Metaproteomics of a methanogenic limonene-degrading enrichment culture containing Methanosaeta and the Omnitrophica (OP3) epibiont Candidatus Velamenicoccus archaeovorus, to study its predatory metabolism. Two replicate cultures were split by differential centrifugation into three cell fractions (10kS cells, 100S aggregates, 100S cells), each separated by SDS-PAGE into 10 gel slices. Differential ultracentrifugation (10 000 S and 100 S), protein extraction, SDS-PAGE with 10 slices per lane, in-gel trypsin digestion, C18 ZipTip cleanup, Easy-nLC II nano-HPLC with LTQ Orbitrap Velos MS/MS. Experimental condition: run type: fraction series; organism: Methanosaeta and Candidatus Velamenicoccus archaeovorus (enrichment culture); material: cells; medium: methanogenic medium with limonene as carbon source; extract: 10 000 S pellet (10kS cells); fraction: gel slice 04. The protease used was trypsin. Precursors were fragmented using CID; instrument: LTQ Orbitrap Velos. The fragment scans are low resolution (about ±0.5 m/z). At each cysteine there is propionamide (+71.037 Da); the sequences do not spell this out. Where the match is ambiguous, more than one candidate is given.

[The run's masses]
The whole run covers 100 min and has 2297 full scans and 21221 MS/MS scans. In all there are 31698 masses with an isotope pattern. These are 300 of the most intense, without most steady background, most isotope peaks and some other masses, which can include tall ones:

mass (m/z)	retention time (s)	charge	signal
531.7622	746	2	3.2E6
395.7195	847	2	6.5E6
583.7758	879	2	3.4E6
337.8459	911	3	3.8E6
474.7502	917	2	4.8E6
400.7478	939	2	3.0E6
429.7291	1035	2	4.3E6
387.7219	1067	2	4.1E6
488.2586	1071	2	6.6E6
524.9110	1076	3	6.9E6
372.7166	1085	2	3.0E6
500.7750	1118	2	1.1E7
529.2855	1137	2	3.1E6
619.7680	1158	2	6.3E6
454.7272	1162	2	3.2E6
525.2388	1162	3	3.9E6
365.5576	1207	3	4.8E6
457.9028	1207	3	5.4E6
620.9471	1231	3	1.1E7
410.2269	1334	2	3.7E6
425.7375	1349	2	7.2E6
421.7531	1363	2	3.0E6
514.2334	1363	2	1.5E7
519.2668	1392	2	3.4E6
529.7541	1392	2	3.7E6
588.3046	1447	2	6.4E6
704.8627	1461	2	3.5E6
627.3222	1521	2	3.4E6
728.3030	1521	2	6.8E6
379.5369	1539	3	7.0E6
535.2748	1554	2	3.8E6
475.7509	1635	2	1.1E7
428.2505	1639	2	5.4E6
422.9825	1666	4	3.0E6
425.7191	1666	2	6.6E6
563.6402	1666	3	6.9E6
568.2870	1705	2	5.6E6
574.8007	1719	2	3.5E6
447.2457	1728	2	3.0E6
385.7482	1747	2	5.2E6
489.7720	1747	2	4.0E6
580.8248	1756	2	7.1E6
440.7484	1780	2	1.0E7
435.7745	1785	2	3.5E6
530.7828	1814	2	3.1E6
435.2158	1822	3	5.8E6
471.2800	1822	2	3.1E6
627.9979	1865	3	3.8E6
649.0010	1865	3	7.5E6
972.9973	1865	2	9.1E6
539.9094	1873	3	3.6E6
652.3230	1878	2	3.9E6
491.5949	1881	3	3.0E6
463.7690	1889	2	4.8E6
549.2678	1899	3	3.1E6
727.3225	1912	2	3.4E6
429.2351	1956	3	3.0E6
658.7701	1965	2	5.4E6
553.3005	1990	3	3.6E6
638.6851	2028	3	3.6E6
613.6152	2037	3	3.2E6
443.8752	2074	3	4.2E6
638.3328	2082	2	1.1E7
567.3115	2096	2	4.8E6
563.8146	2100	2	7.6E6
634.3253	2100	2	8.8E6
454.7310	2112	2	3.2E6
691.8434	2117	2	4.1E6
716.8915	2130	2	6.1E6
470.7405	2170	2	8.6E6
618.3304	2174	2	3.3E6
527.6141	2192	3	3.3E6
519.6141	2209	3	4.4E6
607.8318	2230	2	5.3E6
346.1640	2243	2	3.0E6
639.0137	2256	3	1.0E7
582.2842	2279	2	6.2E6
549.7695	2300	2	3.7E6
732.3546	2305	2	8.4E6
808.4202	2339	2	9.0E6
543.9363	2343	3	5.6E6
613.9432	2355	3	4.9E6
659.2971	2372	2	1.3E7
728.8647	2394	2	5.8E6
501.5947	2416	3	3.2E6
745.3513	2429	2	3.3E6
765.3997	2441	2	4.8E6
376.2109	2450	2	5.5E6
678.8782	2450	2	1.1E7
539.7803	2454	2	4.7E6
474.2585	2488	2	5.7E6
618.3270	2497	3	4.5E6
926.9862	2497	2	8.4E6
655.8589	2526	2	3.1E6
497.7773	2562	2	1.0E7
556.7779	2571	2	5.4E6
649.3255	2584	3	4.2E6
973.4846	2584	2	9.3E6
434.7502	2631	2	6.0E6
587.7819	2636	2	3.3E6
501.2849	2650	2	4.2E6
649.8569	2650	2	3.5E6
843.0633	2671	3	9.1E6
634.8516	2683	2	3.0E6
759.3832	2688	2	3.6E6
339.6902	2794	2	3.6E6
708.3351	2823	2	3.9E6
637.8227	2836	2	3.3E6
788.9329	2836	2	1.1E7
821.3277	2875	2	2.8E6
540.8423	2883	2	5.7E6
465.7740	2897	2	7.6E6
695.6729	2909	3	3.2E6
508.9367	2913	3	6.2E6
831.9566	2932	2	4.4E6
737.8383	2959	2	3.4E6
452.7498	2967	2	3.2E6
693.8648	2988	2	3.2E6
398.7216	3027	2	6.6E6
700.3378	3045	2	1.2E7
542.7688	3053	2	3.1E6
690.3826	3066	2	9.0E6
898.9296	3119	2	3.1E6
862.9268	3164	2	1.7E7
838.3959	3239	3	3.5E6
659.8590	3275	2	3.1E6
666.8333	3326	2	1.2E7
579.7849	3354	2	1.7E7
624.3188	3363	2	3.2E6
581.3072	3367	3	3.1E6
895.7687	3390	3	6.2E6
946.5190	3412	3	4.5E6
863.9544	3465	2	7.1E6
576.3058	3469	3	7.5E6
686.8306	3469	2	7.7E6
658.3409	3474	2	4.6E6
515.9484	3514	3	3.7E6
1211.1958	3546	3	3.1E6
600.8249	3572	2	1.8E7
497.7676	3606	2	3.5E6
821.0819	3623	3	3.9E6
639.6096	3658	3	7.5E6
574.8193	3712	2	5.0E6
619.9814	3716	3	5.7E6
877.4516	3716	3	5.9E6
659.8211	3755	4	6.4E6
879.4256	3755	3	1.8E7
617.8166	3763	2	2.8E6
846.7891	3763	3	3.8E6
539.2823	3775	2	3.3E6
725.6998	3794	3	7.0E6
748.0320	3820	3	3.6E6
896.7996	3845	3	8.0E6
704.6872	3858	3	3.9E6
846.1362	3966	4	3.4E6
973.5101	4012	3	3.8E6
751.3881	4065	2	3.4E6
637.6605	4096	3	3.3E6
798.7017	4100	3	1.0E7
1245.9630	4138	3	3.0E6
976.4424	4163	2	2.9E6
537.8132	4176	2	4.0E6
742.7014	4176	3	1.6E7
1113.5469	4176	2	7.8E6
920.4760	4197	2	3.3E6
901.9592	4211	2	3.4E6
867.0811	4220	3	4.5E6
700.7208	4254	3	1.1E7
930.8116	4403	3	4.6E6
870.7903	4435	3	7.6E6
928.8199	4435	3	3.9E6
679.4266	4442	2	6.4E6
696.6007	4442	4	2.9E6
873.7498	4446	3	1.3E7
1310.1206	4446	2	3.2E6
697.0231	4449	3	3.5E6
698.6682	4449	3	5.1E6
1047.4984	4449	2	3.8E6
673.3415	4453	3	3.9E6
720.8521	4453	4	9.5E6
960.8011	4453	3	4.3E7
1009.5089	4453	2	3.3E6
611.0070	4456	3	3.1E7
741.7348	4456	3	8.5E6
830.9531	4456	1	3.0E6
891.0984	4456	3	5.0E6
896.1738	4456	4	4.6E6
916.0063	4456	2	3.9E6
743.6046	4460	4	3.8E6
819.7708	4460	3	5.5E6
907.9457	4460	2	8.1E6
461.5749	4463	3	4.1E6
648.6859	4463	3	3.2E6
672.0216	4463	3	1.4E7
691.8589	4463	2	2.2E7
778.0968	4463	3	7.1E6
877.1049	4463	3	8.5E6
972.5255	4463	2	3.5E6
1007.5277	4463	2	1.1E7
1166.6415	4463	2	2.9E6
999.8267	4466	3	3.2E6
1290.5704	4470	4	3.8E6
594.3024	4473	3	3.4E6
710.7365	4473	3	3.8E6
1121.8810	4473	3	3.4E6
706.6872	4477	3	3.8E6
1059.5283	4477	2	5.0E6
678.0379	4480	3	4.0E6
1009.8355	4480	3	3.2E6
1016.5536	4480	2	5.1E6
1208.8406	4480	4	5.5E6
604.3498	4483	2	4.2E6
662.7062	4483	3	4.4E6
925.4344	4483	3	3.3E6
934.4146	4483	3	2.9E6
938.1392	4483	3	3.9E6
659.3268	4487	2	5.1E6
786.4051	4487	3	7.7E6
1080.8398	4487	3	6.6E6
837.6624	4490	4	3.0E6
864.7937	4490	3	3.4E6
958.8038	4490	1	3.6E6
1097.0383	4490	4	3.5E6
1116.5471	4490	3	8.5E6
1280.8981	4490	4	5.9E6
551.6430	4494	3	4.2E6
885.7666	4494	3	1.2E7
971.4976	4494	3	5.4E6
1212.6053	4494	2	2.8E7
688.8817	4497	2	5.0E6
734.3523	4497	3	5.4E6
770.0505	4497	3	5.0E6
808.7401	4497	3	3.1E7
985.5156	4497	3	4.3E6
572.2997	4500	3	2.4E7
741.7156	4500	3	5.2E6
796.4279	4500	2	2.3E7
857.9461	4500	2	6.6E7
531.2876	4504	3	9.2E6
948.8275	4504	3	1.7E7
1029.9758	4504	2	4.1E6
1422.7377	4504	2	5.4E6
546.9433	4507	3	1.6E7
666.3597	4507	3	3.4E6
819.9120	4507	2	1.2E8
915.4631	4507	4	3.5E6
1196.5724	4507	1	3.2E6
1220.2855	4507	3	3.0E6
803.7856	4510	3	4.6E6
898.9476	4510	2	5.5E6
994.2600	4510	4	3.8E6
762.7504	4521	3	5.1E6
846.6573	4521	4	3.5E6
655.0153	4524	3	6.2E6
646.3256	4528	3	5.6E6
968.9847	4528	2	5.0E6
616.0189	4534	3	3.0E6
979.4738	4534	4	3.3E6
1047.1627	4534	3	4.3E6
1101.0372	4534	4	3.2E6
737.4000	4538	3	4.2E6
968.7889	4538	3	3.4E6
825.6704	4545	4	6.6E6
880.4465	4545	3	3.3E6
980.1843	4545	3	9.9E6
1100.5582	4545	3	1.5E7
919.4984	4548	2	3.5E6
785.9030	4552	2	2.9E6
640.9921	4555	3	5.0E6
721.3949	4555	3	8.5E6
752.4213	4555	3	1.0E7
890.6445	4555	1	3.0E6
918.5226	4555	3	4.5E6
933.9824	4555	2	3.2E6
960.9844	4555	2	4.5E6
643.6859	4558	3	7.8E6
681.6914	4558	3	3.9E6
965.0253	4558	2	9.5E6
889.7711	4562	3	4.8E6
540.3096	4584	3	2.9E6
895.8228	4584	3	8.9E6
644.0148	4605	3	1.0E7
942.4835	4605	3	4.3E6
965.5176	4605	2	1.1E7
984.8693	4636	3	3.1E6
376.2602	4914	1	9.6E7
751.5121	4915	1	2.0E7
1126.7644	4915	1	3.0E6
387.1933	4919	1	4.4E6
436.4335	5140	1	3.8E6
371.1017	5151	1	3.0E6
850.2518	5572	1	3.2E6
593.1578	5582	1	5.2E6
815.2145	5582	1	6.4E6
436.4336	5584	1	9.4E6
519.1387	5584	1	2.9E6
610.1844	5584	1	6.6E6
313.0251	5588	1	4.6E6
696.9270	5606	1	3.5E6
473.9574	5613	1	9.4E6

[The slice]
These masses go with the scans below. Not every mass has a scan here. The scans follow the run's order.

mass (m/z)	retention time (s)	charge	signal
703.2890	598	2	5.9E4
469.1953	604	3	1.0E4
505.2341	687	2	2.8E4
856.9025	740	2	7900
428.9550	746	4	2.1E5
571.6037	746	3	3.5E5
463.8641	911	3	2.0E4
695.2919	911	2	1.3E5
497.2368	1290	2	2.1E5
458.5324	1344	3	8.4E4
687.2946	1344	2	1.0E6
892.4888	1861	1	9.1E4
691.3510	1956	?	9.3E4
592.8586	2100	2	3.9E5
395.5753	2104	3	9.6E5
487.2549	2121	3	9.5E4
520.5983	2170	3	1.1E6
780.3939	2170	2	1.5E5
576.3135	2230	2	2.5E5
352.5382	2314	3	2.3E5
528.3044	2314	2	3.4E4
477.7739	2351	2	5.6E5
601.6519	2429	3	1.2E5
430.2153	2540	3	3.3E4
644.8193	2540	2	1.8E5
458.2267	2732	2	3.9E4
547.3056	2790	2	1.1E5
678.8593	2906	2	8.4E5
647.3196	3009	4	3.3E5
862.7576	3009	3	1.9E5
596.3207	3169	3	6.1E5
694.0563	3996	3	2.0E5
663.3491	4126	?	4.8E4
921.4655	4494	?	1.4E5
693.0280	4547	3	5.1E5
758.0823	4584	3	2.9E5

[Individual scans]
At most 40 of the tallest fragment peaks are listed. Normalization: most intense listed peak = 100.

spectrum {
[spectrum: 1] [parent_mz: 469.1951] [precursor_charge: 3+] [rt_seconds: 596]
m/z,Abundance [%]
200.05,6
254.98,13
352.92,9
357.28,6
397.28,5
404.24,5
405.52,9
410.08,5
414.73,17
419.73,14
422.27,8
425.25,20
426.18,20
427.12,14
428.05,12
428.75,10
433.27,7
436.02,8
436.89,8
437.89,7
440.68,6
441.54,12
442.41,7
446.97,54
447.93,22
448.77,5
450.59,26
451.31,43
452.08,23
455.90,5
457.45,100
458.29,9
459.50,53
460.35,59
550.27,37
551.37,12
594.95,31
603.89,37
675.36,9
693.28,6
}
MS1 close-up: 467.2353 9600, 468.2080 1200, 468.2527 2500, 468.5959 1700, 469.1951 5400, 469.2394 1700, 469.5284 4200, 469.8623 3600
Top candidate: AQSGDM(+15.99)SYQQM(+15.99)K
Match probability: 90%
Alternative assignments: n/a
Peak annotations:
ion	m/z
b2	200.05
y5 2+	357.28
y3-H2O	404.24
b8-H2O 2+	419.73
y3	422.27
b8 2+	428.75
y4	550.27
y4 isotope	551.37
y10 2+	603.89
b7	693.28

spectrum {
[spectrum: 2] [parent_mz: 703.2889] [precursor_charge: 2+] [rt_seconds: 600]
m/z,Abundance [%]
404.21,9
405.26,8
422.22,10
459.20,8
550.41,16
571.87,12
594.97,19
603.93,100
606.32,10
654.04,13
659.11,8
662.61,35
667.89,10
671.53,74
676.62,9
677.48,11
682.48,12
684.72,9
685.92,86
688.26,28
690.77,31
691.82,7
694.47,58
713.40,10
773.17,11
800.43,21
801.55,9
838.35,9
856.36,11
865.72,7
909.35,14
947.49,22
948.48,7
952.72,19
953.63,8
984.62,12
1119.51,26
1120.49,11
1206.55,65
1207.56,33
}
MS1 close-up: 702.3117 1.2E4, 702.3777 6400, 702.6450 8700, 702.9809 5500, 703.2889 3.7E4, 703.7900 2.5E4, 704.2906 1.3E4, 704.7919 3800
The same neutral mass as scan 1, at another charge and at about the same time. Shared peaks include scan 1's y3, y4 and y10 2+.
Top candidate: AQSGDM(+15.99)SYQQM(+15.99)K
Match probability: 99%
Alternative assignments: n/a
Peak annotations:
ion	m/z
y3-H2O	404.21
y3	422.22
b5	459.20
y4	550.41
y10-H2O 2+	594.97
y10 2+	603.93
b6	606.32
y11 2+	667.89
precursor-H2O 2+	694.47
y5	713.40
y6	800.43
y6 isotope	801.55
b8-H2O	838.35
b8	856.36
y7	947.49
y7 isotope	948.48
y9	1119.51
y9 isotope	1120.49
y10	1206.55
y10 isotope	1207.56

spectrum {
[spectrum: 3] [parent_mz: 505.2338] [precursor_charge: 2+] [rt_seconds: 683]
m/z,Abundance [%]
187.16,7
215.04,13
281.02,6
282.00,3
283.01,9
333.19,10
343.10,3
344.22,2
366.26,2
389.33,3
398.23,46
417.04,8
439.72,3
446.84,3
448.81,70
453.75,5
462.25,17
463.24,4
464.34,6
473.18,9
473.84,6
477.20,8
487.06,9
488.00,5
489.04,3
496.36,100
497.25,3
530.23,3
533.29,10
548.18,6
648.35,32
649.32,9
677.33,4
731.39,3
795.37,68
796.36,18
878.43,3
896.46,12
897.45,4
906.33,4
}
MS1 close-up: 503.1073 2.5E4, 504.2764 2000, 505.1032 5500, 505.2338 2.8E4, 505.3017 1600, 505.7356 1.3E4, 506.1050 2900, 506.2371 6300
Top candidate: ITM(+15.99)DAESAR
Match probability: 99%
Alternative assignments: n/a
Peak annotations:
ion	m/z
a2	187.16
b2	215.04
y3	333.19
y7 2+	398.23
y8 2+	448.81
y4	462.25
y4 isotope	463.24
b4	477.20
precursor-H2O 2+	496.36
b5-H2O	530.23
y5	533.29
b5	548.18
y6	648.35
y6 isotope	649.32
b6	677.33
y7	795.37
y7 isotope	796.36
y8-H2O	878.43
y8	896.46
y8 isotope	897.45

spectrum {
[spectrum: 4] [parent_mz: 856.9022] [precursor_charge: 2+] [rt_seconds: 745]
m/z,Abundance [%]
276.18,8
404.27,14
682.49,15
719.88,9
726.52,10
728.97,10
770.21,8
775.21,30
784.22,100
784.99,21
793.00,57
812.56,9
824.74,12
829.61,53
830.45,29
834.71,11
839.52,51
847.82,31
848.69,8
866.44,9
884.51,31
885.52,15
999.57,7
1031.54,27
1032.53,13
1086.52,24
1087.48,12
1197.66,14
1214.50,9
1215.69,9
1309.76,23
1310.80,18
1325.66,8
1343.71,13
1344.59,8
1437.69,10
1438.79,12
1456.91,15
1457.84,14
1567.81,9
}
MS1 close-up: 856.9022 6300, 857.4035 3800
Top candidate: KQIEQSDSDYDKEK
Match probability: 99%
Alternative assignments: n/a
Peak annotations:
ion	m/z
y2	276.18
y3	404.27
y5	682.49
y12 2+	728.97
b13 2+ or y13-H2O 2+	784.22
y13 2+	793.00
b7-NH3	812.56
b7	829.61
b7 isotope	830.45
precursor-H2O 2+	847.82
y7-H2O	866.44
y7	884.51
y7 isotope	885.52
y8	999.57
b9	1031.54
b9 isotope	1032.53
y9	1086.52
y9 isotope	1087.48
y10-NH3	1197.66
y10	1214.50
b11	1309.76
b11 isotope	1310.80
y11-H2O	1325.66
y11	1343.71
y11 isotope	1344.59
b12	1437.69
y12-H2O	1438.79
y12	1456.91
y12 isotope	1457.84
y13-NH3	1567.81

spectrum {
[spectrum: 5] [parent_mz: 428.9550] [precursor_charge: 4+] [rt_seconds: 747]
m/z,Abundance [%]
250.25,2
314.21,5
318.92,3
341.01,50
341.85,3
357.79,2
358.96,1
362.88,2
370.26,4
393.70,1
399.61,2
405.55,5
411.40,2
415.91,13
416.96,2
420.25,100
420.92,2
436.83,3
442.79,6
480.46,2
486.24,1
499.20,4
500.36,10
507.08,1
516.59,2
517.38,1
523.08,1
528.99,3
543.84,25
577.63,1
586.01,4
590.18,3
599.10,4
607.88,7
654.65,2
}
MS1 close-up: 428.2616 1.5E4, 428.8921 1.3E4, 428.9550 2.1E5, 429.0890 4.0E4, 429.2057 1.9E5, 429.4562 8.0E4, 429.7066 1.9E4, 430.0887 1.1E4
Top candidate: KQIEQSDSDYDKEK
Match probability: 99%
Alternative assignments: n/a
Peak annotations:
ion	m/z
b3	370.26
b4	499.20
y8 2+	500.36
y9 2+	543.84
y10 2+	607.88

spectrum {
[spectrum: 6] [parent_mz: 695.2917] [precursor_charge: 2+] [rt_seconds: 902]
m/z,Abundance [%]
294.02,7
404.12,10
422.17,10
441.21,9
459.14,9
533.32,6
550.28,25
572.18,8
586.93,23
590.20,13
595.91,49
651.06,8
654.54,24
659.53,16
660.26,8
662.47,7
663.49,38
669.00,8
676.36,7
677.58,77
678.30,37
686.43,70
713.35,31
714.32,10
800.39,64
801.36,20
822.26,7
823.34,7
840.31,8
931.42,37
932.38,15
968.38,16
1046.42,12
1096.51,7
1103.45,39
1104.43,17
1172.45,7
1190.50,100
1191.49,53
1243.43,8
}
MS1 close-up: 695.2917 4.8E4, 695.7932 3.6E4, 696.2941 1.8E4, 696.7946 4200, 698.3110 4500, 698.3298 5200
Compared with scan 2, this peptide measures about 15.99 Da lighter. The peaks in common include that scan's b5, y3, y4, y5 and y6. Moved by the same mass: that scan's b6 to 590.20, b8 to 840.31, y7 to 931.42, y9 to 1103.45, y10 to 1190.50.
Top candidate: AQSGDMSYQQM(+15.99)K
Match probability: 99%
Alternative assignments: n/a
Peak annotations:
ion	m/z
y2	294.02
y3-H2O	404.12
y3	422.17
b5-H2O	441.21
b5	459.14
y4-NH3	533.32
y4	550.28
b6-H2O	572.18
y10-H2O 2+	586.93
b6	590.20
y10 2+	595.91
b7-NH3	660.26
precursor-H2O 2+	686.43
y5	713.35
y5 isotope	714.32
y6	800.39
y6 isotope	801.36
b8-H2O	822.26
b8-NH3	823.34
b8	840.31
y7	931.42
y7 isotope	932.38
b9	968.38
y8	1046.42
b10	1096.51
y9	1103.45
y9 isotope	1104.43
y10-H2O	1172.45
y10	1190.50
y10 isotope	1191.49
b11	1243.43

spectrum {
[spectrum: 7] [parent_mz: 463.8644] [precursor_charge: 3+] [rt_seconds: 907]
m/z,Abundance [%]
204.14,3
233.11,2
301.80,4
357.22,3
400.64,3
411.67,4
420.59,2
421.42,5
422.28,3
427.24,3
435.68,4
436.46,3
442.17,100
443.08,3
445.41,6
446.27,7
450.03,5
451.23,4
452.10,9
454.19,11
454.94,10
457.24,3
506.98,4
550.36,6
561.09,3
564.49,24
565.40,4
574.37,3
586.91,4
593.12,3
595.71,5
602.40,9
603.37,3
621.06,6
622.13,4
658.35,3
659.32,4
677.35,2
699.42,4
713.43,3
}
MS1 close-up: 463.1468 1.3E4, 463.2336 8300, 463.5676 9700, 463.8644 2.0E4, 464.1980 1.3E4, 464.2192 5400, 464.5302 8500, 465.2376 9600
The same neutral mass as scan 6, in a different charge state and at about the same time. Shared peaks include scan 6's y4, y5 and y10 2+.
Top candidate: AQSGDMSYQQM(+15.99)K
Match probability: 99%
Alternative assignments: n/a
Peak annotations:
ion	m/z
y6 2+	400.64
b5-NH3	442.17
b5-NH3 isotope	443.08
y4	550.36
y10 2+	595.71
b7	677.35
y5	713.43

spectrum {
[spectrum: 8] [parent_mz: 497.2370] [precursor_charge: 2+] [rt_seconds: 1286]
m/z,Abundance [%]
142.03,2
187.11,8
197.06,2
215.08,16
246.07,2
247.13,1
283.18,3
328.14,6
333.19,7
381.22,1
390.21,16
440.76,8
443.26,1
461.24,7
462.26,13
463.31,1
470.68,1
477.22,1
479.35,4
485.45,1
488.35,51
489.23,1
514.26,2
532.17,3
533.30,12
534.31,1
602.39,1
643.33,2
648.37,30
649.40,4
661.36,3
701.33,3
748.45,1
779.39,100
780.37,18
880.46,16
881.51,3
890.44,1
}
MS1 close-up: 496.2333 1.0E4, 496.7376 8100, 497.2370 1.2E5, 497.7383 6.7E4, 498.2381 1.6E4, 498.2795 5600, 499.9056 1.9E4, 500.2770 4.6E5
Compared with scan 3, this peptide measures about 15.99 Da lighter. Recurring here: scan 3's b2, y3, y4, y5 and y6. Shifted by that mass, divided by the ion's charge: that scan's b4 to 461.24, b5 to 532.17, b6 to 661.36, y7 to 779.39, y7 2+ to 390.21.
Top candidate: ITMDAESAR
Match probability: 99%
Alternative assignments: n/a
Peak annotations:
ion	m/z
a2	187.11
b2-H2O	197.06
b2	215.08
b3-H2O	328.14
y3	333.19
y7 2+	390.21
y8 2+	440.76
b4-H2O	443.26
b4	461.24
y4	462.26
y4 isotope	463.31
precursor-H2O 2+	488.35
b5-H2O	514.26
b5	532.17
y5	533.30
y5 isotope	534.31
b6-H2O	643.33
y6	648.37
y6 isotope	649.40
b6	661.36
y7	779.39
y7 isotope	780.37
y8	880.46
y8 isotope	881.51

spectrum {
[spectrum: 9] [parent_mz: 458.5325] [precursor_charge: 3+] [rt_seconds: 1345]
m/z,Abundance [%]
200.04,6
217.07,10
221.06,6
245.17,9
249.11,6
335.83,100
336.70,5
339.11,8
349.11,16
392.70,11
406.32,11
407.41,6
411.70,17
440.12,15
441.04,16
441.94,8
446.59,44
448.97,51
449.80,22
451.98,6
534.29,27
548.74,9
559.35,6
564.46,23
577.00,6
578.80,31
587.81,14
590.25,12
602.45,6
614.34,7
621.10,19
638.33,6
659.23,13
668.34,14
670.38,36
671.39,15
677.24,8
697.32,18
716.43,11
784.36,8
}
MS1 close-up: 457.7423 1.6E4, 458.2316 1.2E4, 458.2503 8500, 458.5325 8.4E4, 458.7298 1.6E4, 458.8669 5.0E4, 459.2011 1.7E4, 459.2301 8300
Compared with scan 6, this peptide measures about 15.99 Da lighter. Recurring here: scan 6's b6. Moved by the same mass, divided by the ion's charge: that scan's y3 to 406.32, y4 to 534.29, y5 to 697.32, y6 to 784.36, y10 2+ to 587.81.
Top candidate: AQSGDMSYQQMK
Match probability: 90%
Alternative assignments: n/a
Peak annotations:
ion	m/z
b2	200.04
b7 2+	339.11
y5 2+	349.11
y6 2+	392.70
y3	406.32
b8-H2O 2+	411.70
y4	534.29
b10 2+	548.74
y10-H2O 2+	578.80
y10 2+	587.81
b6	590.25
b11 2+	614.34
b7-H2O	659.23
b7	677.24
y5	697.32
y6	784.36

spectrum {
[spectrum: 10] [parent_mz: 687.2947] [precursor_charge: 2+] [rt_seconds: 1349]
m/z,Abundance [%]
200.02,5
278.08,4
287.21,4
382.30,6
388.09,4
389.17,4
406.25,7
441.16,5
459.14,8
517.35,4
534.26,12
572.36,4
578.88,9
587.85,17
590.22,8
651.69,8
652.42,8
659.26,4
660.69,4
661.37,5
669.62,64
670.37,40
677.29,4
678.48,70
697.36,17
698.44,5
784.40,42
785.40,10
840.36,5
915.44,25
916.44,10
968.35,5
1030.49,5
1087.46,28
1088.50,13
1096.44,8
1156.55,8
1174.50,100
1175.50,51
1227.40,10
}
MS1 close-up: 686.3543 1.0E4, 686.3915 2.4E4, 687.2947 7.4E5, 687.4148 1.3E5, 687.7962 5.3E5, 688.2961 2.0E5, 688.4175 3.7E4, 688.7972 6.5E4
The same neutral mass as scan 9, at another charge and at about the same time. Shared peaks include scan 9's b2, b6, b7, y3, y4, y5, y6 and y10 2+.
Top candidate: AQSGDMSYQQMK
Match probability: 99%
Alternative assignments: n/a
Peak annotations:
ion	m/z
b2	200.02
y2	278.08
b3	287.21
y3	406.25
b5-H2O	441.16
b5	459.14
y4-NH3	517.35
y4	534.26
b6-H2O	572.36
y10-H2O 2+	578.88
y10 2+	587.85
b6	590.22
y11 2+	651.69
b7-H2O	659.26
b7	677.29
precursor-H2O 2+	678.48
y5	697.36
y5 isotope	698.44
y6	784.40
y6 isotope	785.40
b8	840.36
y7	915.44
y7 isotope	916.44
b9	968.35
y8	1030.49
y9	1087.46
y9 isotope	1088.50
b10	1096.44
y10-H2O	1156.55
y10	1174.50
y10 isotope	1175.50
b11	1227.40

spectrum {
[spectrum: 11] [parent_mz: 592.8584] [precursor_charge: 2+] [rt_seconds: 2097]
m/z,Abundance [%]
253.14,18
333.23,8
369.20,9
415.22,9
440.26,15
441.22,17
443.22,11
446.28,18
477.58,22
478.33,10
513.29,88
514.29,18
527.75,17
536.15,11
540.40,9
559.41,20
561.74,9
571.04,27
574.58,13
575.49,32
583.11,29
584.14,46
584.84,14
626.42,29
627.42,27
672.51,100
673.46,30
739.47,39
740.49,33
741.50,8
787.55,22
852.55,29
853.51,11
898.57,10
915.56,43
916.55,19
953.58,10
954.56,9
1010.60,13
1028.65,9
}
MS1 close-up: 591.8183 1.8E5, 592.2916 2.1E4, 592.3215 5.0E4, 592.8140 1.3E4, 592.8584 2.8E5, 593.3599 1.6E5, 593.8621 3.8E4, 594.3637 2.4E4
Top candidate: LRQDLLLTGR
Match probability: 99%
Alternative assignments: n/a
Peak annotations:
ion	m/z
b2-NH3	253.14
y3	333.23
y4	446.28
b4	513.29
b4 isotope	514.29
y5	559.41
precursor-H2O 2+	584.14
b5	626.42
y6	672.51
y6 isotope	673.46
b6	739.47
y7	787.55
b7	852.55
b7 isotope	853.51
y8-NH3	898.57
y8	915.56
y8 isotope	916.55
b8	953.58
b9	1010.60

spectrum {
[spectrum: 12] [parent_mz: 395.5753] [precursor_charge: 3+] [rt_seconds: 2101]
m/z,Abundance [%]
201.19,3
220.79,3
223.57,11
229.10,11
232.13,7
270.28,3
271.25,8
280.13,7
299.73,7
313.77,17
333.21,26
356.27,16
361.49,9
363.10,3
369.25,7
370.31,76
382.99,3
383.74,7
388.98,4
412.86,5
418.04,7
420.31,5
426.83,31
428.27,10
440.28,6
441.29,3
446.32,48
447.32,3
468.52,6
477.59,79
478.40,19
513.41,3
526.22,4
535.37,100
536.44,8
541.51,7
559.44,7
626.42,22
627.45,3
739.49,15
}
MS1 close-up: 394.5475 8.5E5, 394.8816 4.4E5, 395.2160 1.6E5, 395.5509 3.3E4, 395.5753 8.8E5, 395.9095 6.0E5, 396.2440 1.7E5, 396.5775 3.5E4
Same neutral mass as scan 11, at another charge and at about the same time. Recurring here: scan 11's b4, b5, b6, y3, y4 and y5.
Top candidate: LRQDLLLTGR
Match probability: 99%
Alternative assignments: n/a
Peak annotations:
ion	m/z
y2	232.13
b2	270.28
y5 2+	280.13
b5 2+	313.77
y3	333.21
b6-H2O 2+	361.49
a3 or b6 2+	370.31
b7 2+	426.83
y4-H2O	428.27
y4	446.32
y4 isotope	447.32
b8 2+	477.59
b4	513.41
y5	559.44
b5	626.42
b5 isotope	627.45
b6	739.49

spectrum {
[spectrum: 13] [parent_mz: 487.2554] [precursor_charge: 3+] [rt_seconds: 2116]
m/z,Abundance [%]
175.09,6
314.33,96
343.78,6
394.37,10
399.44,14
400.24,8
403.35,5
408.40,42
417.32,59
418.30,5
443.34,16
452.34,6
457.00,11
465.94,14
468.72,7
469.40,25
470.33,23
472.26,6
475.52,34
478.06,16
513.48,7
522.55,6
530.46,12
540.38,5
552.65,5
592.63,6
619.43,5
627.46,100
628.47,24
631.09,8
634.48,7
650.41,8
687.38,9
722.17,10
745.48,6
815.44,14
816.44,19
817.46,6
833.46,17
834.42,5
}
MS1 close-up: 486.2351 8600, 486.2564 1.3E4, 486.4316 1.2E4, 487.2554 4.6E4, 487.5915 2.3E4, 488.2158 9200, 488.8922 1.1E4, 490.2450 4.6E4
Top candidate: QANKDFEPILER
Match probability: 99%
Alternative assignments: n/a
Peak annotations:
ion	m/z
y1	175.09
b3 or y5 2+	314.33
b6-H2O 2+	343.78
b7-H2O 2+	408.40
y3	417.32
y3 isotope	418.30
y7-H2O 2+	443.34
y7 2+	452.34
b8-H2O 2+	457.00
b8 2+	465.94
b9 2+	522.55
y4	530.46
b5-NH3	540.38
y5	627.46
y5 isotope	628.47
y10 2+	631.09
b11-H2O 2+	634.48
b6-NH3	687.38
b7-H2O	815.44
b7-NH3	816.44
b7-NH3 isotope	817.46
b7	833.46
b7 isotope	834.42

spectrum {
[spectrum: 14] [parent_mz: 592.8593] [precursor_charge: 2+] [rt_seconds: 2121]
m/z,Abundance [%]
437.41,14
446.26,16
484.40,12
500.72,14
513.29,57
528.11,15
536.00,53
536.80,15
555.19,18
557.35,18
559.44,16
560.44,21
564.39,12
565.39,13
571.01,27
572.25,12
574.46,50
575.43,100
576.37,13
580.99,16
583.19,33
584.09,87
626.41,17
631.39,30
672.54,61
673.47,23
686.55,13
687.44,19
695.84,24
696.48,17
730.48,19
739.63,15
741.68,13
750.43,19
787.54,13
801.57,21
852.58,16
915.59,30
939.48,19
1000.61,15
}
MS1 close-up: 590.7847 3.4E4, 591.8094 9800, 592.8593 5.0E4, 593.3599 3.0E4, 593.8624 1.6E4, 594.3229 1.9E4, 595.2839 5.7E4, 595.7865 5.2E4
The same neutral mass as scan 12, in a different charge state and at about the same time. Shared peaks include that scan's b4, b5, b6, y4 and y5.
Top candidate: LRQDLLLTGR
Match probability: 99%
Alternative assignments: n/a
Peak annotations:
ion	m/z
y4	446.26
b4	513.29
y5	559.44
precursor-H2O 2+	584.09
b5	626.41
y6	672.54
y6 isotope	673.47
b6	739.63
y7	787.54
b7	852.58
y8	915.59

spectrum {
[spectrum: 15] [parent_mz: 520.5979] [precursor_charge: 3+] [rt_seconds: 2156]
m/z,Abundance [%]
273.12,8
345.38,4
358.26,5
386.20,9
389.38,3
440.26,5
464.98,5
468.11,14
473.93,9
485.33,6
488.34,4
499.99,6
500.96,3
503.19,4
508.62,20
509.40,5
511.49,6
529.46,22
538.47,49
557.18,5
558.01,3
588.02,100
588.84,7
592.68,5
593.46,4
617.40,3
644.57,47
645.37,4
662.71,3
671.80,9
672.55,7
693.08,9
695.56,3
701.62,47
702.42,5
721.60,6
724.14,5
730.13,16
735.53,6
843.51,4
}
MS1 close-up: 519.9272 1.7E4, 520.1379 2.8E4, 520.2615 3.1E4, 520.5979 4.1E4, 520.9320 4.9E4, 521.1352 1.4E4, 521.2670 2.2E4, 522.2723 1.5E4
Top candidate: TGNLVEQEYHLTR
Match probability: 99%
Alternative assignments: n/a
Peak annotations:
ion	m/z
b3	273.12
b4	386.20
y3	389.38
y11 3+ or b5-NH3	468.11
y7 2+	473.93
b5	485.33
b9-H2O 2+	508.62
y8-H2O 2+	529.46
y8 2+	538.47
y9 2+	588.02
y10 2+	644.57
y11 2+	701.62
y12 2+	730.13

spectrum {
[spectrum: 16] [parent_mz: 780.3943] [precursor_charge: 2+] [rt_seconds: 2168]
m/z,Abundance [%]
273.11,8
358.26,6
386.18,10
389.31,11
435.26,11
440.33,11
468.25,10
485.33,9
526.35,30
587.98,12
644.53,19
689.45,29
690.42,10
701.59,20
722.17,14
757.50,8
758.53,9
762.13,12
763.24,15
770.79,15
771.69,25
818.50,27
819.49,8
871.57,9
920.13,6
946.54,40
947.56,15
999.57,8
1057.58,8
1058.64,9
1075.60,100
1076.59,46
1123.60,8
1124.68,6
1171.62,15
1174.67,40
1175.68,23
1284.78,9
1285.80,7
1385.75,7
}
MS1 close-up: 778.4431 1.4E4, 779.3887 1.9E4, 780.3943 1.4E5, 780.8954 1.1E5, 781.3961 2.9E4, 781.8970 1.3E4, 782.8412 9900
Same neutral mass as scan 15, at another charge and at about the same time. Recurring here: that scan's b3, b4, b5, y3, y9 2+, y10 2+ and y11 2+.
Top candidate: TGNLVEQEYHLTR
Match probability: 99%
Alternative assignments: n/a
Peak annotations:
ion	m/z
b3	273.11
a4	358.26
b4	386.18
y3	389.31
b5-NH3	468.25
b5	485.33
y4	526.35
y9 2+	587.98
y10 2+	644.53
y5	689.45
y5 isotope	690.42
y11 2+	701.59
precursor-H2O 2+	771.69
y6	818.50
y6 isotope	819.49
b8	871.57
y7	946.54
y7 isotope	947.56
y8-H2O	1057.58
y8-NH3	1058.64
y8	1075.60
y8 isotope	1076.59
b10	1171.62
y9	1174.67
y9 isotope	1175.68
b11	1284.78
b11 isotope	1285.80
b12	1385.75

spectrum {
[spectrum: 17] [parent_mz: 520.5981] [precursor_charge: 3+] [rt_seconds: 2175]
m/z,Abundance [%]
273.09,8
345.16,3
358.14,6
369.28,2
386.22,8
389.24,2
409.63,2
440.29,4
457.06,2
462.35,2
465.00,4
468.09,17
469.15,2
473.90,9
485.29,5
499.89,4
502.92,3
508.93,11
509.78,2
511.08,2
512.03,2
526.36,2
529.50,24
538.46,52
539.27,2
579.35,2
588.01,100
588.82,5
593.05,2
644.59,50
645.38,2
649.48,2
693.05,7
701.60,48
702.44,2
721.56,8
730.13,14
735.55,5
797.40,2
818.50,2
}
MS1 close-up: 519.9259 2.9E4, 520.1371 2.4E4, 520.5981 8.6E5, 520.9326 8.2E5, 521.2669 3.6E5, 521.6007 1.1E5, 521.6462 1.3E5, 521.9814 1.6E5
The same precursor as scan 15 and at about the same time. Recurring here: scan 15's b5, y3, y7 2+, y8 2+, y9 2+, y10 2+, y11 2+ and y12 2+.
Top candidate: TGNLVEQEYHLTR
Match probability: 99%
Alternative assignments: n/a
Peak annotations:
ion	m/z
b3	273.09
y5 2+	345.16
b4-NH3	369.28
b4	386.22
y3	389.24
y11 3+ or b5-NH3	468.09
y7 2+	473.90
b5	485.29
b9-H2O 2+	508.93
y4	526.36
y8-H2O 2+	529.50
y8 2+	538.46
y9 2+	588.01
y10 2+	644.59
y11 2+	701.60
y12 2+	730.13

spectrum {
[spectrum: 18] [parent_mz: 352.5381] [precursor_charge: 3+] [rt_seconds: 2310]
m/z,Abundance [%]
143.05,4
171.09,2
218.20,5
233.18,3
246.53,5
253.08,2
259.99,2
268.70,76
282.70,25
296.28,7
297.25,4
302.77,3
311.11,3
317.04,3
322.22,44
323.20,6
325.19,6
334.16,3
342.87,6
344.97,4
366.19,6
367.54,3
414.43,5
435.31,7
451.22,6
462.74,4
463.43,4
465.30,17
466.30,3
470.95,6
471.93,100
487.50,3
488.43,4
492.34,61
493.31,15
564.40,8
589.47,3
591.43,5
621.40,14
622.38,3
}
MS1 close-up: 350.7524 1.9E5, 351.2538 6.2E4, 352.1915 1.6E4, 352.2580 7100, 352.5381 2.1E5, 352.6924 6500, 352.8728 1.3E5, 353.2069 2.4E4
Top candidate: IDHVVGIFR
Match probability: 99%
Alternative assignments: n/a
Peak annotations:
ion	m/z
b4 2+	233.18
b5 2+	282.70
y5 2+	296.28
y2	322.22
b3	366.19
y7 2+	414.43
y3	435.31
b4	465.30
b4 isotope	466.30
y8 2+	471.93
y4	492.34
y4 isotope	493.31
b5	564.40
y5	591.43
b6	621.40
b6 isotope	622.38

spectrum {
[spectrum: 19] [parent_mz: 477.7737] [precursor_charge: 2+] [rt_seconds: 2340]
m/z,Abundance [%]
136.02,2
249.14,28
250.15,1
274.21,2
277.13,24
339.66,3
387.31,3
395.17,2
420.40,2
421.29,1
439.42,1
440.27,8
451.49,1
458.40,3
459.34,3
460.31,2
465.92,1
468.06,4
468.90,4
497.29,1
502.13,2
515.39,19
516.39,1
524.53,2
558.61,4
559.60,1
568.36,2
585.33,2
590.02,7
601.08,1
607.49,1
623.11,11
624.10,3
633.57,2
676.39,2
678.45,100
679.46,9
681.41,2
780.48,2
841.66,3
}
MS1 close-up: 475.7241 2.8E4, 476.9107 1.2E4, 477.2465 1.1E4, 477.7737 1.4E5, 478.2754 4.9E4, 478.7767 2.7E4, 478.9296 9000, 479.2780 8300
Top candidate: LYYGALVR
Match probability: 99%
Alternative assignments: n/a
Peak annotations:
ion	m/z
a2	249.14
y2	274.21
b2	277.13
y6 2+	339.66
y3	387.31
b3	440.27
y4	458.40
y5	515.39
y5 isotope	516.39
b5	568.36
y6	678.45
y6 isotope	679.46
b6	681.41
b7	780.48

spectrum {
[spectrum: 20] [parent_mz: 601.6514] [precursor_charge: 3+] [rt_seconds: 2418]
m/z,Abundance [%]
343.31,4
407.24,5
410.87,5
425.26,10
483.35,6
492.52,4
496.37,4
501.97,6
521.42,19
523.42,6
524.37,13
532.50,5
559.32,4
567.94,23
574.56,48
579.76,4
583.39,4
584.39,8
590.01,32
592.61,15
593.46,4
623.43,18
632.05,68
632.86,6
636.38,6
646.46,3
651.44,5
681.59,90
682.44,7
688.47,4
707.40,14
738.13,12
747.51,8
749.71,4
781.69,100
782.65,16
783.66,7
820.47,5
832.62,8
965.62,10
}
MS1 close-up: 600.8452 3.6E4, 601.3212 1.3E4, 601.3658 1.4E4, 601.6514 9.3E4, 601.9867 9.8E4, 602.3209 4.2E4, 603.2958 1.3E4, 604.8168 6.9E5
Top candidate: QISLVQANEIADAM(+15.99)KR
Match probability: 99%
Alternative assignments: n/a
Peak annotations:
ion	m/z
y7 2+	410.87
b4-NH3	425.26
b9-H2O 2+	483.35
y4	521.42
b5-NH3	524.37
y9 2+	532.50
y10 2+	567.94
b11 2+	584.39
y11 2+	632.05
y5	636.38
b6-H2O	651.44
y12 2+	681.59
y6	707.40
y13 2+	738.13
y14 2+	781.69
y7	820.47
b9-H2O	965.62

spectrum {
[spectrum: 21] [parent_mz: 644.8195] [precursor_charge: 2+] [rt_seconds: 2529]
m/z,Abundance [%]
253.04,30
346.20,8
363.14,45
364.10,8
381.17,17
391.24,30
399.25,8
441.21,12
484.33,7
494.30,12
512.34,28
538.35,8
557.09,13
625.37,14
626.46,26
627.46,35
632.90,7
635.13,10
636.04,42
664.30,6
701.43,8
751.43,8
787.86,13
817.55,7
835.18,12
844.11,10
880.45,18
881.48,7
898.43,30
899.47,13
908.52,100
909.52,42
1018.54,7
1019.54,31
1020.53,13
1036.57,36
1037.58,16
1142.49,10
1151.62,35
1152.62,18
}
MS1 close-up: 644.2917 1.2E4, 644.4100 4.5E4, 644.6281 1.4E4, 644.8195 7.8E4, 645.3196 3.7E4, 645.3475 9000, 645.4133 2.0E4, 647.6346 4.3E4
Top candidate: HDQPSVSFPFK
Match probability: 99%
Alternative assignments: n/a
Peak annotations:
ion	m/z
b2	253.04
b3-H2O	363.14
b3	381.17
y3	391.24
y4	538.35
y5	625.37
precursor-H2O 2+	636.04
b6	664.30
b7	751.43
b8-H2O	880.45
b8	898.43
b8 isotope	899.47
y8	908.52
y8 isotope	909.52
y9-H2O	1018.54
y9-NH3	1019.54
y9-NH3 isotope	1020.53
y9	1036.57
y9 isotope	1037.58
b10	1142.49
y10	1151.62
y10 isotope	1152.62

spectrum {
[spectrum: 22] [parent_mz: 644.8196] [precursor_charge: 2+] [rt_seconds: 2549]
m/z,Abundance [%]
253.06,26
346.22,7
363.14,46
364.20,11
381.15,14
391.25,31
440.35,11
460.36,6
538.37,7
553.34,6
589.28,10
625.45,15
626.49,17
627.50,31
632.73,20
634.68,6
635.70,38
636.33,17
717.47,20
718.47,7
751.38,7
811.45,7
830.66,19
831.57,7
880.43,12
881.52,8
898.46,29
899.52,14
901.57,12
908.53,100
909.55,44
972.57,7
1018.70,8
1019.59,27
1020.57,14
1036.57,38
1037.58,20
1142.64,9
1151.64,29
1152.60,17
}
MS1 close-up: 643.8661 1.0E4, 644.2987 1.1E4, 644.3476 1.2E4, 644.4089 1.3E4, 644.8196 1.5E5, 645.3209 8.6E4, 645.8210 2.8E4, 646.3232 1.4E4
The same precursor as scan 21 and at about the same time. Recurring here: that scan's b8, b10, y3, y4, y5, y8, y9 and y10.
Top candidate: HDQPSVSFPFK
Match probability: 99%
Alternative assignments: n/a
Peak annotations:
ion	m/z
b2	253.06
b3-H2O	363.14
b3	381.15
y3	391.25
b4-H2O	460.36
y4	538.37
y5	625.45
precursor-H2O 2+	635.70
b7	751.38
y7	811.45
b8-H2O	880.43
b8-H2O isotope	881.52
b8	898.46
b8 isotope	899.52
y8	908.53
y8 isotope	909.55
y9-H2O	1018.70
y9-NH3	1019.59
y9-NH3 isotope	1020.57
y9	1036.57
y9 isotope	1037.58
b10	1142.64
y10	1151.64
y10 isotope	1152.60

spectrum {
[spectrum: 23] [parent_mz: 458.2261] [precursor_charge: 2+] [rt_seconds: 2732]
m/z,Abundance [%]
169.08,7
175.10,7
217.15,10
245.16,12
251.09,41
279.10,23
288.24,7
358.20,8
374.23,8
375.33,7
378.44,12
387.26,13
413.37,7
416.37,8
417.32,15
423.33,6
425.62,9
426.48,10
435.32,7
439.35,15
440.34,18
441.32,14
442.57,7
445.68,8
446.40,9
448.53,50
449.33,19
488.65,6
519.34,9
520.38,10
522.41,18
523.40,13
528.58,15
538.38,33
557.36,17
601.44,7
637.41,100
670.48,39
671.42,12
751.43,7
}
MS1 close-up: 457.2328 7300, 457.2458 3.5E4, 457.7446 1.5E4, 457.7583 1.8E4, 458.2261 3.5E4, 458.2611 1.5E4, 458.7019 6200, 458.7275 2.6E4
Top candidate: DYVDYLK
Match probability: 40%
Alternative assignments: n/a
Peak annotations:
ion	m/z
a2	251.09
b2	279.10
b3	378.44
y3	423.33
y4-H2O	520.38
y4	538.38
y5	637.41
b6-H2O	751.43

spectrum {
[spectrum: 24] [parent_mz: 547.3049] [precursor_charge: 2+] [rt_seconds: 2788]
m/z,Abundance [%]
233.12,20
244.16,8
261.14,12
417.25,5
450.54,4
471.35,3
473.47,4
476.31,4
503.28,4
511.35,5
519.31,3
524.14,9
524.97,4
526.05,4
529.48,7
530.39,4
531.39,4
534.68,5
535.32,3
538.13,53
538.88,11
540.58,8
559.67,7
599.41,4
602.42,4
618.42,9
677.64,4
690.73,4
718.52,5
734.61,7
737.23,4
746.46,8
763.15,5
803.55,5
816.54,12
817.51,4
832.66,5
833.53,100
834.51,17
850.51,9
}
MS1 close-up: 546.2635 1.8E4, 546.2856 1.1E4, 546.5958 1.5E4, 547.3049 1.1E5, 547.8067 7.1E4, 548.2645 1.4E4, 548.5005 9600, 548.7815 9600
Top candidate: FISQFNLPK
Match probability: 99%
Alternative assignments: n/a
Peak annotations:
ion	m/z
a2	233.12
y2	244.16
b2	261.14
y7 2+	417.25
y4	471.35
b4	476.31
precursor-H2O 2+	538.13
y5	618.42
y6	746.46
y7-NH3	816.54
y7-NH3 isotope	817.51
y7	833.53
y7 isotope	834.51
b7	850.51

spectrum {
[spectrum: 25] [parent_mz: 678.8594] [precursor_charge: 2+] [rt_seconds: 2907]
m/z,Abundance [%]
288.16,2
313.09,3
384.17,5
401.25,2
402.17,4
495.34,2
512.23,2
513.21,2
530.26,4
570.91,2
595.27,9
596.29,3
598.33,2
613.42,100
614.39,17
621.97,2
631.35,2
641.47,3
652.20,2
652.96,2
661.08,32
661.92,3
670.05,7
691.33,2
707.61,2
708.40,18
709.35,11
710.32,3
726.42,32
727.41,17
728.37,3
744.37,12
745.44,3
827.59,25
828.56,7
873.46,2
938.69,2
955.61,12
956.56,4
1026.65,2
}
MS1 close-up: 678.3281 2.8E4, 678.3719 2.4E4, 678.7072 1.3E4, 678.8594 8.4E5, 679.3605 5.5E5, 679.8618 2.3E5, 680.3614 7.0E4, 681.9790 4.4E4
Top candidate: ESNAQTIPDILR
Match probability: 99%
Alternative assignments: n/a
Peak annotations:
ion	m/z
y2	288.16
b3-H2O	313.09
b4-H2O	384.17
y3	401.25
b4	402.17
b5-H2O	512.23
b5-NH3	513.21
b5	530.26
y10 2+	570.91
y5	613.42
y5 isotope	614.39
b6	631.35
precursor-H2O 2+	670.05
y6-H2O	708.40
y6-H2O isotope	709.35
y6	726.42
b7	744.37
b7 isotope	745.44
y7	827.59
y7 isotope	828.56
y8	955.61
y9	1026.65

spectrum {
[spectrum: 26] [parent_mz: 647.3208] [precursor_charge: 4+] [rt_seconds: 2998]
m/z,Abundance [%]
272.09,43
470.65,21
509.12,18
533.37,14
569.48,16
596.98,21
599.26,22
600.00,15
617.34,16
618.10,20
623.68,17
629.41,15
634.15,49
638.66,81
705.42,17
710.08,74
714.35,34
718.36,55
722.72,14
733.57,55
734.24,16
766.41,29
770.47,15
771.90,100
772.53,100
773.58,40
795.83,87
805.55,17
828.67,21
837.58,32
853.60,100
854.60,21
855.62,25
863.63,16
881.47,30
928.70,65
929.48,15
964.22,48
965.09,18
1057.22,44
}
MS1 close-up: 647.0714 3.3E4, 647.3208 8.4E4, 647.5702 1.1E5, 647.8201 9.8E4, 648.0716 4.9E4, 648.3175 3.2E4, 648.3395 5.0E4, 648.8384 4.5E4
Top candidate: RATTKPDDLAQTEDYYTDLELK
Match probability: 90%
Alternative assignments: n/a
Peak annotations:
ion	m/z
b15 3+	569.48
b11 2+ or y5-H2O	599.26
y5	617.34
b16 3+	623.68
b13-H2O 2+	705.42
b13 2+	714.35
y6	718.36
b19 3+	733.57
b7	770.47
b14 2+	771.90
b15 2+	853.60
y7	881.47

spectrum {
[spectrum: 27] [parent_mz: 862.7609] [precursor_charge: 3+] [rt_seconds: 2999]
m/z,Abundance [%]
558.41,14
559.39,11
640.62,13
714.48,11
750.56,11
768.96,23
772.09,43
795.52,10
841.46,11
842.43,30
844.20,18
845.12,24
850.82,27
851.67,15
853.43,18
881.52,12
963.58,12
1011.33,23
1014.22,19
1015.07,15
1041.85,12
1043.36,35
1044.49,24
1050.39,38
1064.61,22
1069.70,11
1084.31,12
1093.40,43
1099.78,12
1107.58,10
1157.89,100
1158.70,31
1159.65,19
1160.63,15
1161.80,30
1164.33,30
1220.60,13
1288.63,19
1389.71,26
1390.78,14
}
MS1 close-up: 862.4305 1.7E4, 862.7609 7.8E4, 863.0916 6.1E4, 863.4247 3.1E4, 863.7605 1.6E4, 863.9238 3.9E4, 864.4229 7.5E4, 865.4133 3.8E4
The same neutral mass as scan 26, at another charge and at about the same time. Recurring here: that scan's b13 2+, b14 2+, b15 2+ and y7.
Top candidate: RATTKPDDLAQTEDYYTDLELK
Match probability: 99%
Alternative assignments: n/a
Peak annotations:
ion	m/z
b5	558.41
b13 2+	714.48
y12-H2O 2+	750.56
b14 2+	772.09
y14-H2O 2+	842.43
b15 2+	853.43
y7	881.52
b18 2+	1043.36
b10	1069.70
b19 2+	1099.78
y9	1159.65
y9 isotope	1160.63
b20 2+	1164.33
b21 2+	1220.60
y10	1288.63
y11	1389.71
y11 isotope	1390.78

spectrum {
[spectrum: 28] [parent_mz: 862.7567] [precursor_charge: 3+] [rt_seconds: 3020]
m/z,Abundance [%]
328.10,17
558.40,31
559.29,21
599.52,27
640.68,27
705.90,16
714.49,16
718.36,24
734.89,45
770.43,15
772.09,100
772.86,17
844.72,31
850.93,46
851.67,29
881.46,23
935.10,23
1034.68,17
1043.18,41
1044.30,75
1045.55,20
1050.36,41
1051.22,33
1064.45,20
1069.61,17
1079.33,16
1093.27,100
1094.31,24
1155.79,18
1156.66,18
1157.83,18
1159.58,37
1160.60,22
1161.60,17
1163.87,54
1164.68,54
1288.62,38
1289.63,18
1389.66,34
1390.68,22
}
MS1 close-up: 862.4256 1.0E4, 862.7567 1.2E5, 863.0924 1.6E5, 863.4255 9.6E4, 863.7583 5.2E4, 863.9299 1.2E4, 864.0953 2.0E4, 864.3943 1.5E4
The same neutral mass as scan 26, at another charge and at about the same time. The peaks in common include that scan's b7, b13 2+, b14 2+, y6 and y7.
Top candidate: RATTKPDDLAQTEDYYTDLELK
Match probability: 99%
Alternative assignments: n/a
Peak annotations:
ion	m/z
b6 2+	328.10
b5	558.40
b11 2+	599.52
b13 2+	714.49
y6	718.36
b7	770.43
b14 2+	772.09
y14 2+	851.67
y7	881.46
b16 2+	935.10
b18 2+	1043.18
b10	1069.61
y18 2+	1079.33
y9	1159.58
y9 isotope	1160.60
b20 2+	1163.87
y10	1288.62
y10 isotope	1289.63
y11	1389.66
y11 isotope	1390.68

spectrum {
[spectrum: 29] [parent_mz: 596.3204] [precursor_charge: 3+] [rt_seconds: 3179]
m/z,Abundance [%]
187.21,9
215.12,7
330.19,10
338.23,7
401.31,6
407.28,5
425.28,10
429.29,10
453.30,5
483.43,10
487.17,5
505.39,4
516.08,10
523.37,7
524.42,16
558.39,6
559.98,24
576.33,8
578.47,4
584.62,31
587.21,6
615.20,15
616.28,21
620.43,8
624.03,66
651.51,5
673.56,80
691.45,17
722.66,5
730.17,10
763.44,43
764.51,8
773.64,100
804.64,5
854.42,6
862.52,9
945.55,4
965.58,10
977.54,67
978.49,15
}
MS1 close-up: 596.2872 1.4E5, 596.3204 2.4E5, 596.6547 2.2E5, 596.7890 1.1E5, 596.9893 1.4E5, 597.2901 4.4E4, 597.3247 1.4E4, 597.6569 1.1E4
Compared with scan 20, this peptide measures about 15.99 Da lighter. Shared peaks include scan 20's b11 2+. Shifted by that mass, divided by the ion's charge: that scan's y4 to 505.39, y5 to 620.43, y6 to 691.45, y7 to 804.64, y9 2+ to 524.42.
Top candidate: QISLVQANEIADAMKR
Match probability: 99%
Alternative assignments: n/a
Peak annotations:
ion	m/z
b4-NH3	425.28
b9-H2O 2+	483.43
y4	505.39
y14 3+ or y9-NH3 2+	516.08
b5-H2O	523.37
y9 2+	524.42
y10 2+	559.98
b11 2+	584.62
y11-H2O 2+ or y11-NH3 2+	615.20
y5	620.43
y11 2+	624.03
b6-H2O	651.51
y12 2+	673.56
y6	691.45
y13 2+	730.17
y14 2+	773.64
y7	804.64
b8	854.42
b9-H2O	965.58

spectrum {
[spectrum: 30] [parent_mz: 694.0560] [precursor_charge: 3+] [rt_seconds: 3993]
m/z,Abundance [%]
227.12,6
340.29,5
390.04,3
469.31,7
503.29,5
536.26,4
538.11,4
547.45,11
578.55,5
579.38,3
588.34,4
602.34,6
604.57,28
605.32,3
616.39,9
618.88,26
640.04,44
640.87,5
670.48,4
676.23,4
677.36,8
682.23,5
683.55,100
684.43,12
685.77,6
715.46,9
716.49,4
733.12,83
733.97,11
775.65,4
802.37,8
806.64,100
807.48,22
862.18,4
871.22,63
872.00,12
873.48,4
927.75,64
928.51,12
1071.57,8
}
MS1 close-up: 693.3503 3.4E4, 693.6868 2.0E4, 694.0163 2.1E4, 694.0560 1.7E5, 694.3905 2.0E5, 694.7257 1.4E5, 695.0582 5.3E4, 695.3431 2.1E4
Top candidate: LLLEFVSANPTGALSIAHAR
Match probability: 90%
Alternative assignments: n/a
Peak annotations:
ion	m/z
b2	227.12
b3	340.29
b4	469.31
y11 2+	547.45
a5	588.34
y12 2+	604.57
b5	616.39
y18 3+	618.88
y13 2+	640.04
y14 2+	683.55
b6	715.46
b6 isotope	716.49
y15 2+	733.12
b7	802.37
y16 2+	806.64
y17 2+	871.22
b8	873.48
y18 2+	927.75

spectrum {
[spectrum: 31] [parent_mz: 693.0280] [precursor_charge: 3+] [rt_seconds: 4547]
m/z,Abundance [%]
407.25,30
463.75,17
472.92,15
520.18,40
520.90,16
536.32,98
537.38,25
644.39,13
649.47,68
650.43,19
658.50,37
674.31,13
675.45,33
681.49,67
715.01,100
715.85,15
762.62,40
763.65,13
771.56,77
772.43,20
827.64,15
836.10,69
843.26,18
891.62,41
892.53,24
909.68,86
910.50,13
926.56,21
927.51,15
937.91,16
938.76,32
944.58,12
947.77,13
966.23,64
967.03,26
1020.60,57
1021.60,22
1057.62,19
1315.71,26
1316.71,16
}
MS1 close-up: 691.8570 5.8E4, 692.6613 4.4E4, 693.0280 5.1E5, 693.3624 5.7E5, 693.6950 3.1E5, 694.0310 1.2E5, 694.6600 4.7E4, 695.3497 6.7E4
Top candidate: IADETNAQTIEELLEFLK
Match probability: 99%
Alternative assignments: n/a
Peak annotations:
ion	m/z
y3	407.25
b9-H2O 2+	463.75
b9 2+	472.92
y4	536.32
y4 isotope	537.38
b6	644.39
y5	649.47
y5 isotope	650.43
b12 2+	658.50
b13 2+	715.01
y6	762.62
y6 isotope	763.65
b14 2+	771.56
b15 2+	836.10
y7	891.62
y7 isotope	892.53
b16 2+	909.68
b9-H2O	926.56
b9-H2O isotope	927.51
b9	944.58
b17 2+	966.23
y8	1020.60
y8 isotope	1021.60
b10	1057.62
b12	1315.71
b12 isotope	1316.71

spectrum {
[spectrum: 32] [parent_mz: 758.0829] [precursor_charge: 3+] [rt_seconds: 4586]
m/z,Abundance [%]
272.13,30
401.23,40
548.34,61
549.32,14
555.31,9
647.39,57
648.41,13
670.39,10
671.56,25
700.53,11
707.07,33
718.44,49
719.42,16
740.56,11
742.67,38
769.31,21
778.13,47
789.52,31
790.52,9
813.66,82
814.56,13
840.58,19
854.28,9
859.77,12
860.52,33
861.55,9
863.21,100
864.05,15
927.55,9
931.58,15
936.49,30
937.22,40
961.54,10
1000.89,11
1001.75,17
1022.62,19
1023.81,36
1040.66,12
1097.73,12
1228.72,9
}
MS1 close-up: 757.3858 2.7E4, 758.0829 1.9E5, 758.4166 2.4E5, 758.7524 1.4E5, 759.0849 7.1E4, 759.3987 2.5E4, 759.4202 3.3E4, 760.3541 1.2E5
Top candidate: ILQSLDVASLGMLAAAAVFEPR
Match probability: 99%
Alternative assignments: n/a
Peak annotations:
ion	m/z
y2	272.13
y3	401.23
y4	548.34
b5	555.31
y5	647.39
y5 isotope	648.41
b6	670.39
b13 2+	671.56
b14 2+	707.07
y6	718.44
y6 isotope	719.42
b15 2+	742.67
b16 2+	778.13
y7	789.52
y7 isotope	790.52
b17 2+	813.66
b8	840.58
b18-H2O 2+	854.28
y17 2+	859.77
y8	860.52
y8 isotope	861.55
b18 2+	863.21
b9	927.55
y9	931.58
b19 2+	936.49
b20 2+	1000.89
b10-H2O	1022.62
y20 2+	1023.81
b10	1040.66
b11	1097.73
b12	1228.72

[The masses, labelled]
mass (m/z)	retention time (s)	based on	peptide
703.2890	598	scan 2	AQSGDM(+15.99)SYQQM(+15.99)K
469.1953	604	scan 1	AQSGDM(+15.99)SYQQM(+15.99)K
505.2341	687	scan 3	ITM(+15.99)DAESAR
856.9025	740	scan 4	KQIEQSDSDYDKEK
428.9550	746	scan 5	KQIEQSDSDYDKEK
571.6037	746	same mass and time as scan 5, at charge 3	KQIEQSDSDYDKEK
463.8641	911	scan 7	AQSGDMSYQQM(+15.99)K
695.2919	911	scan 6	AQSGDMSYQQM(+15.99)K
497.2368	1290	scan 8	ITMDAESAR
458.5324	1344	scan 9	AQSGDMSYQQMK
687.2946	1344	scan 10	AQSGDMSYQQMK
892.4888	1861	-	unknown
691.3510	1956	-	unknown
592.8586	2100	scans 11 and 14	LRQDLLLTGR
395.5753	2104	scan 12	LRQDLLLTGR
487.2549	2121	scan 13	QANKDFEPILER
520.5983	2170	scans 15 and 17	TGNLVEQEYHLTR
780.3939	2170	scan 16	TGNLVEQEYHLTR
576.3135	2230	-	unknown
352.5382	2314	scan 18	IDHVVGIFR
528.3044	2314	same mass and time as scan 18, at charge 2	IDHVVGIFR
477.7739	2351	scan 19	LYYGALVR
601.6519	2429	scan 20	QISLVQANEIADAM(+15.99)KR
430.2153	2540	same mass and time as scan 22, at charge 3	HDQPSVSFPFK
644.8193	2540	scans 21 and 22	HDQPSVSFPFK
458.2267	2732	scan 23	DYVDYLK (only a guess)
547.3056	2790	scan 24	FISQFNLPK
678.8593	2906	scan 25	ESNAQTIPDILR
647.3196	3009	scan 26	RATTKPDDLAQTEDYYTDLELK
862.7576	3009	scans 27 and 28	RATTKPDDLAQTEDYYTDLELK
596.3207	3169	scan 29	QISLVQANEIADAMKR
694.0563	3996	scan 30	LLLEFVSANPTGALSIAHAR
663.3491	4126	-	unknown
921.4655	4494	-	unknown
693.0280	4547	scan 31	IADETNAQTIEELLEFLK
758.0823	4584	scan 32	ILQSLDVASLGMLAAAAVFEPR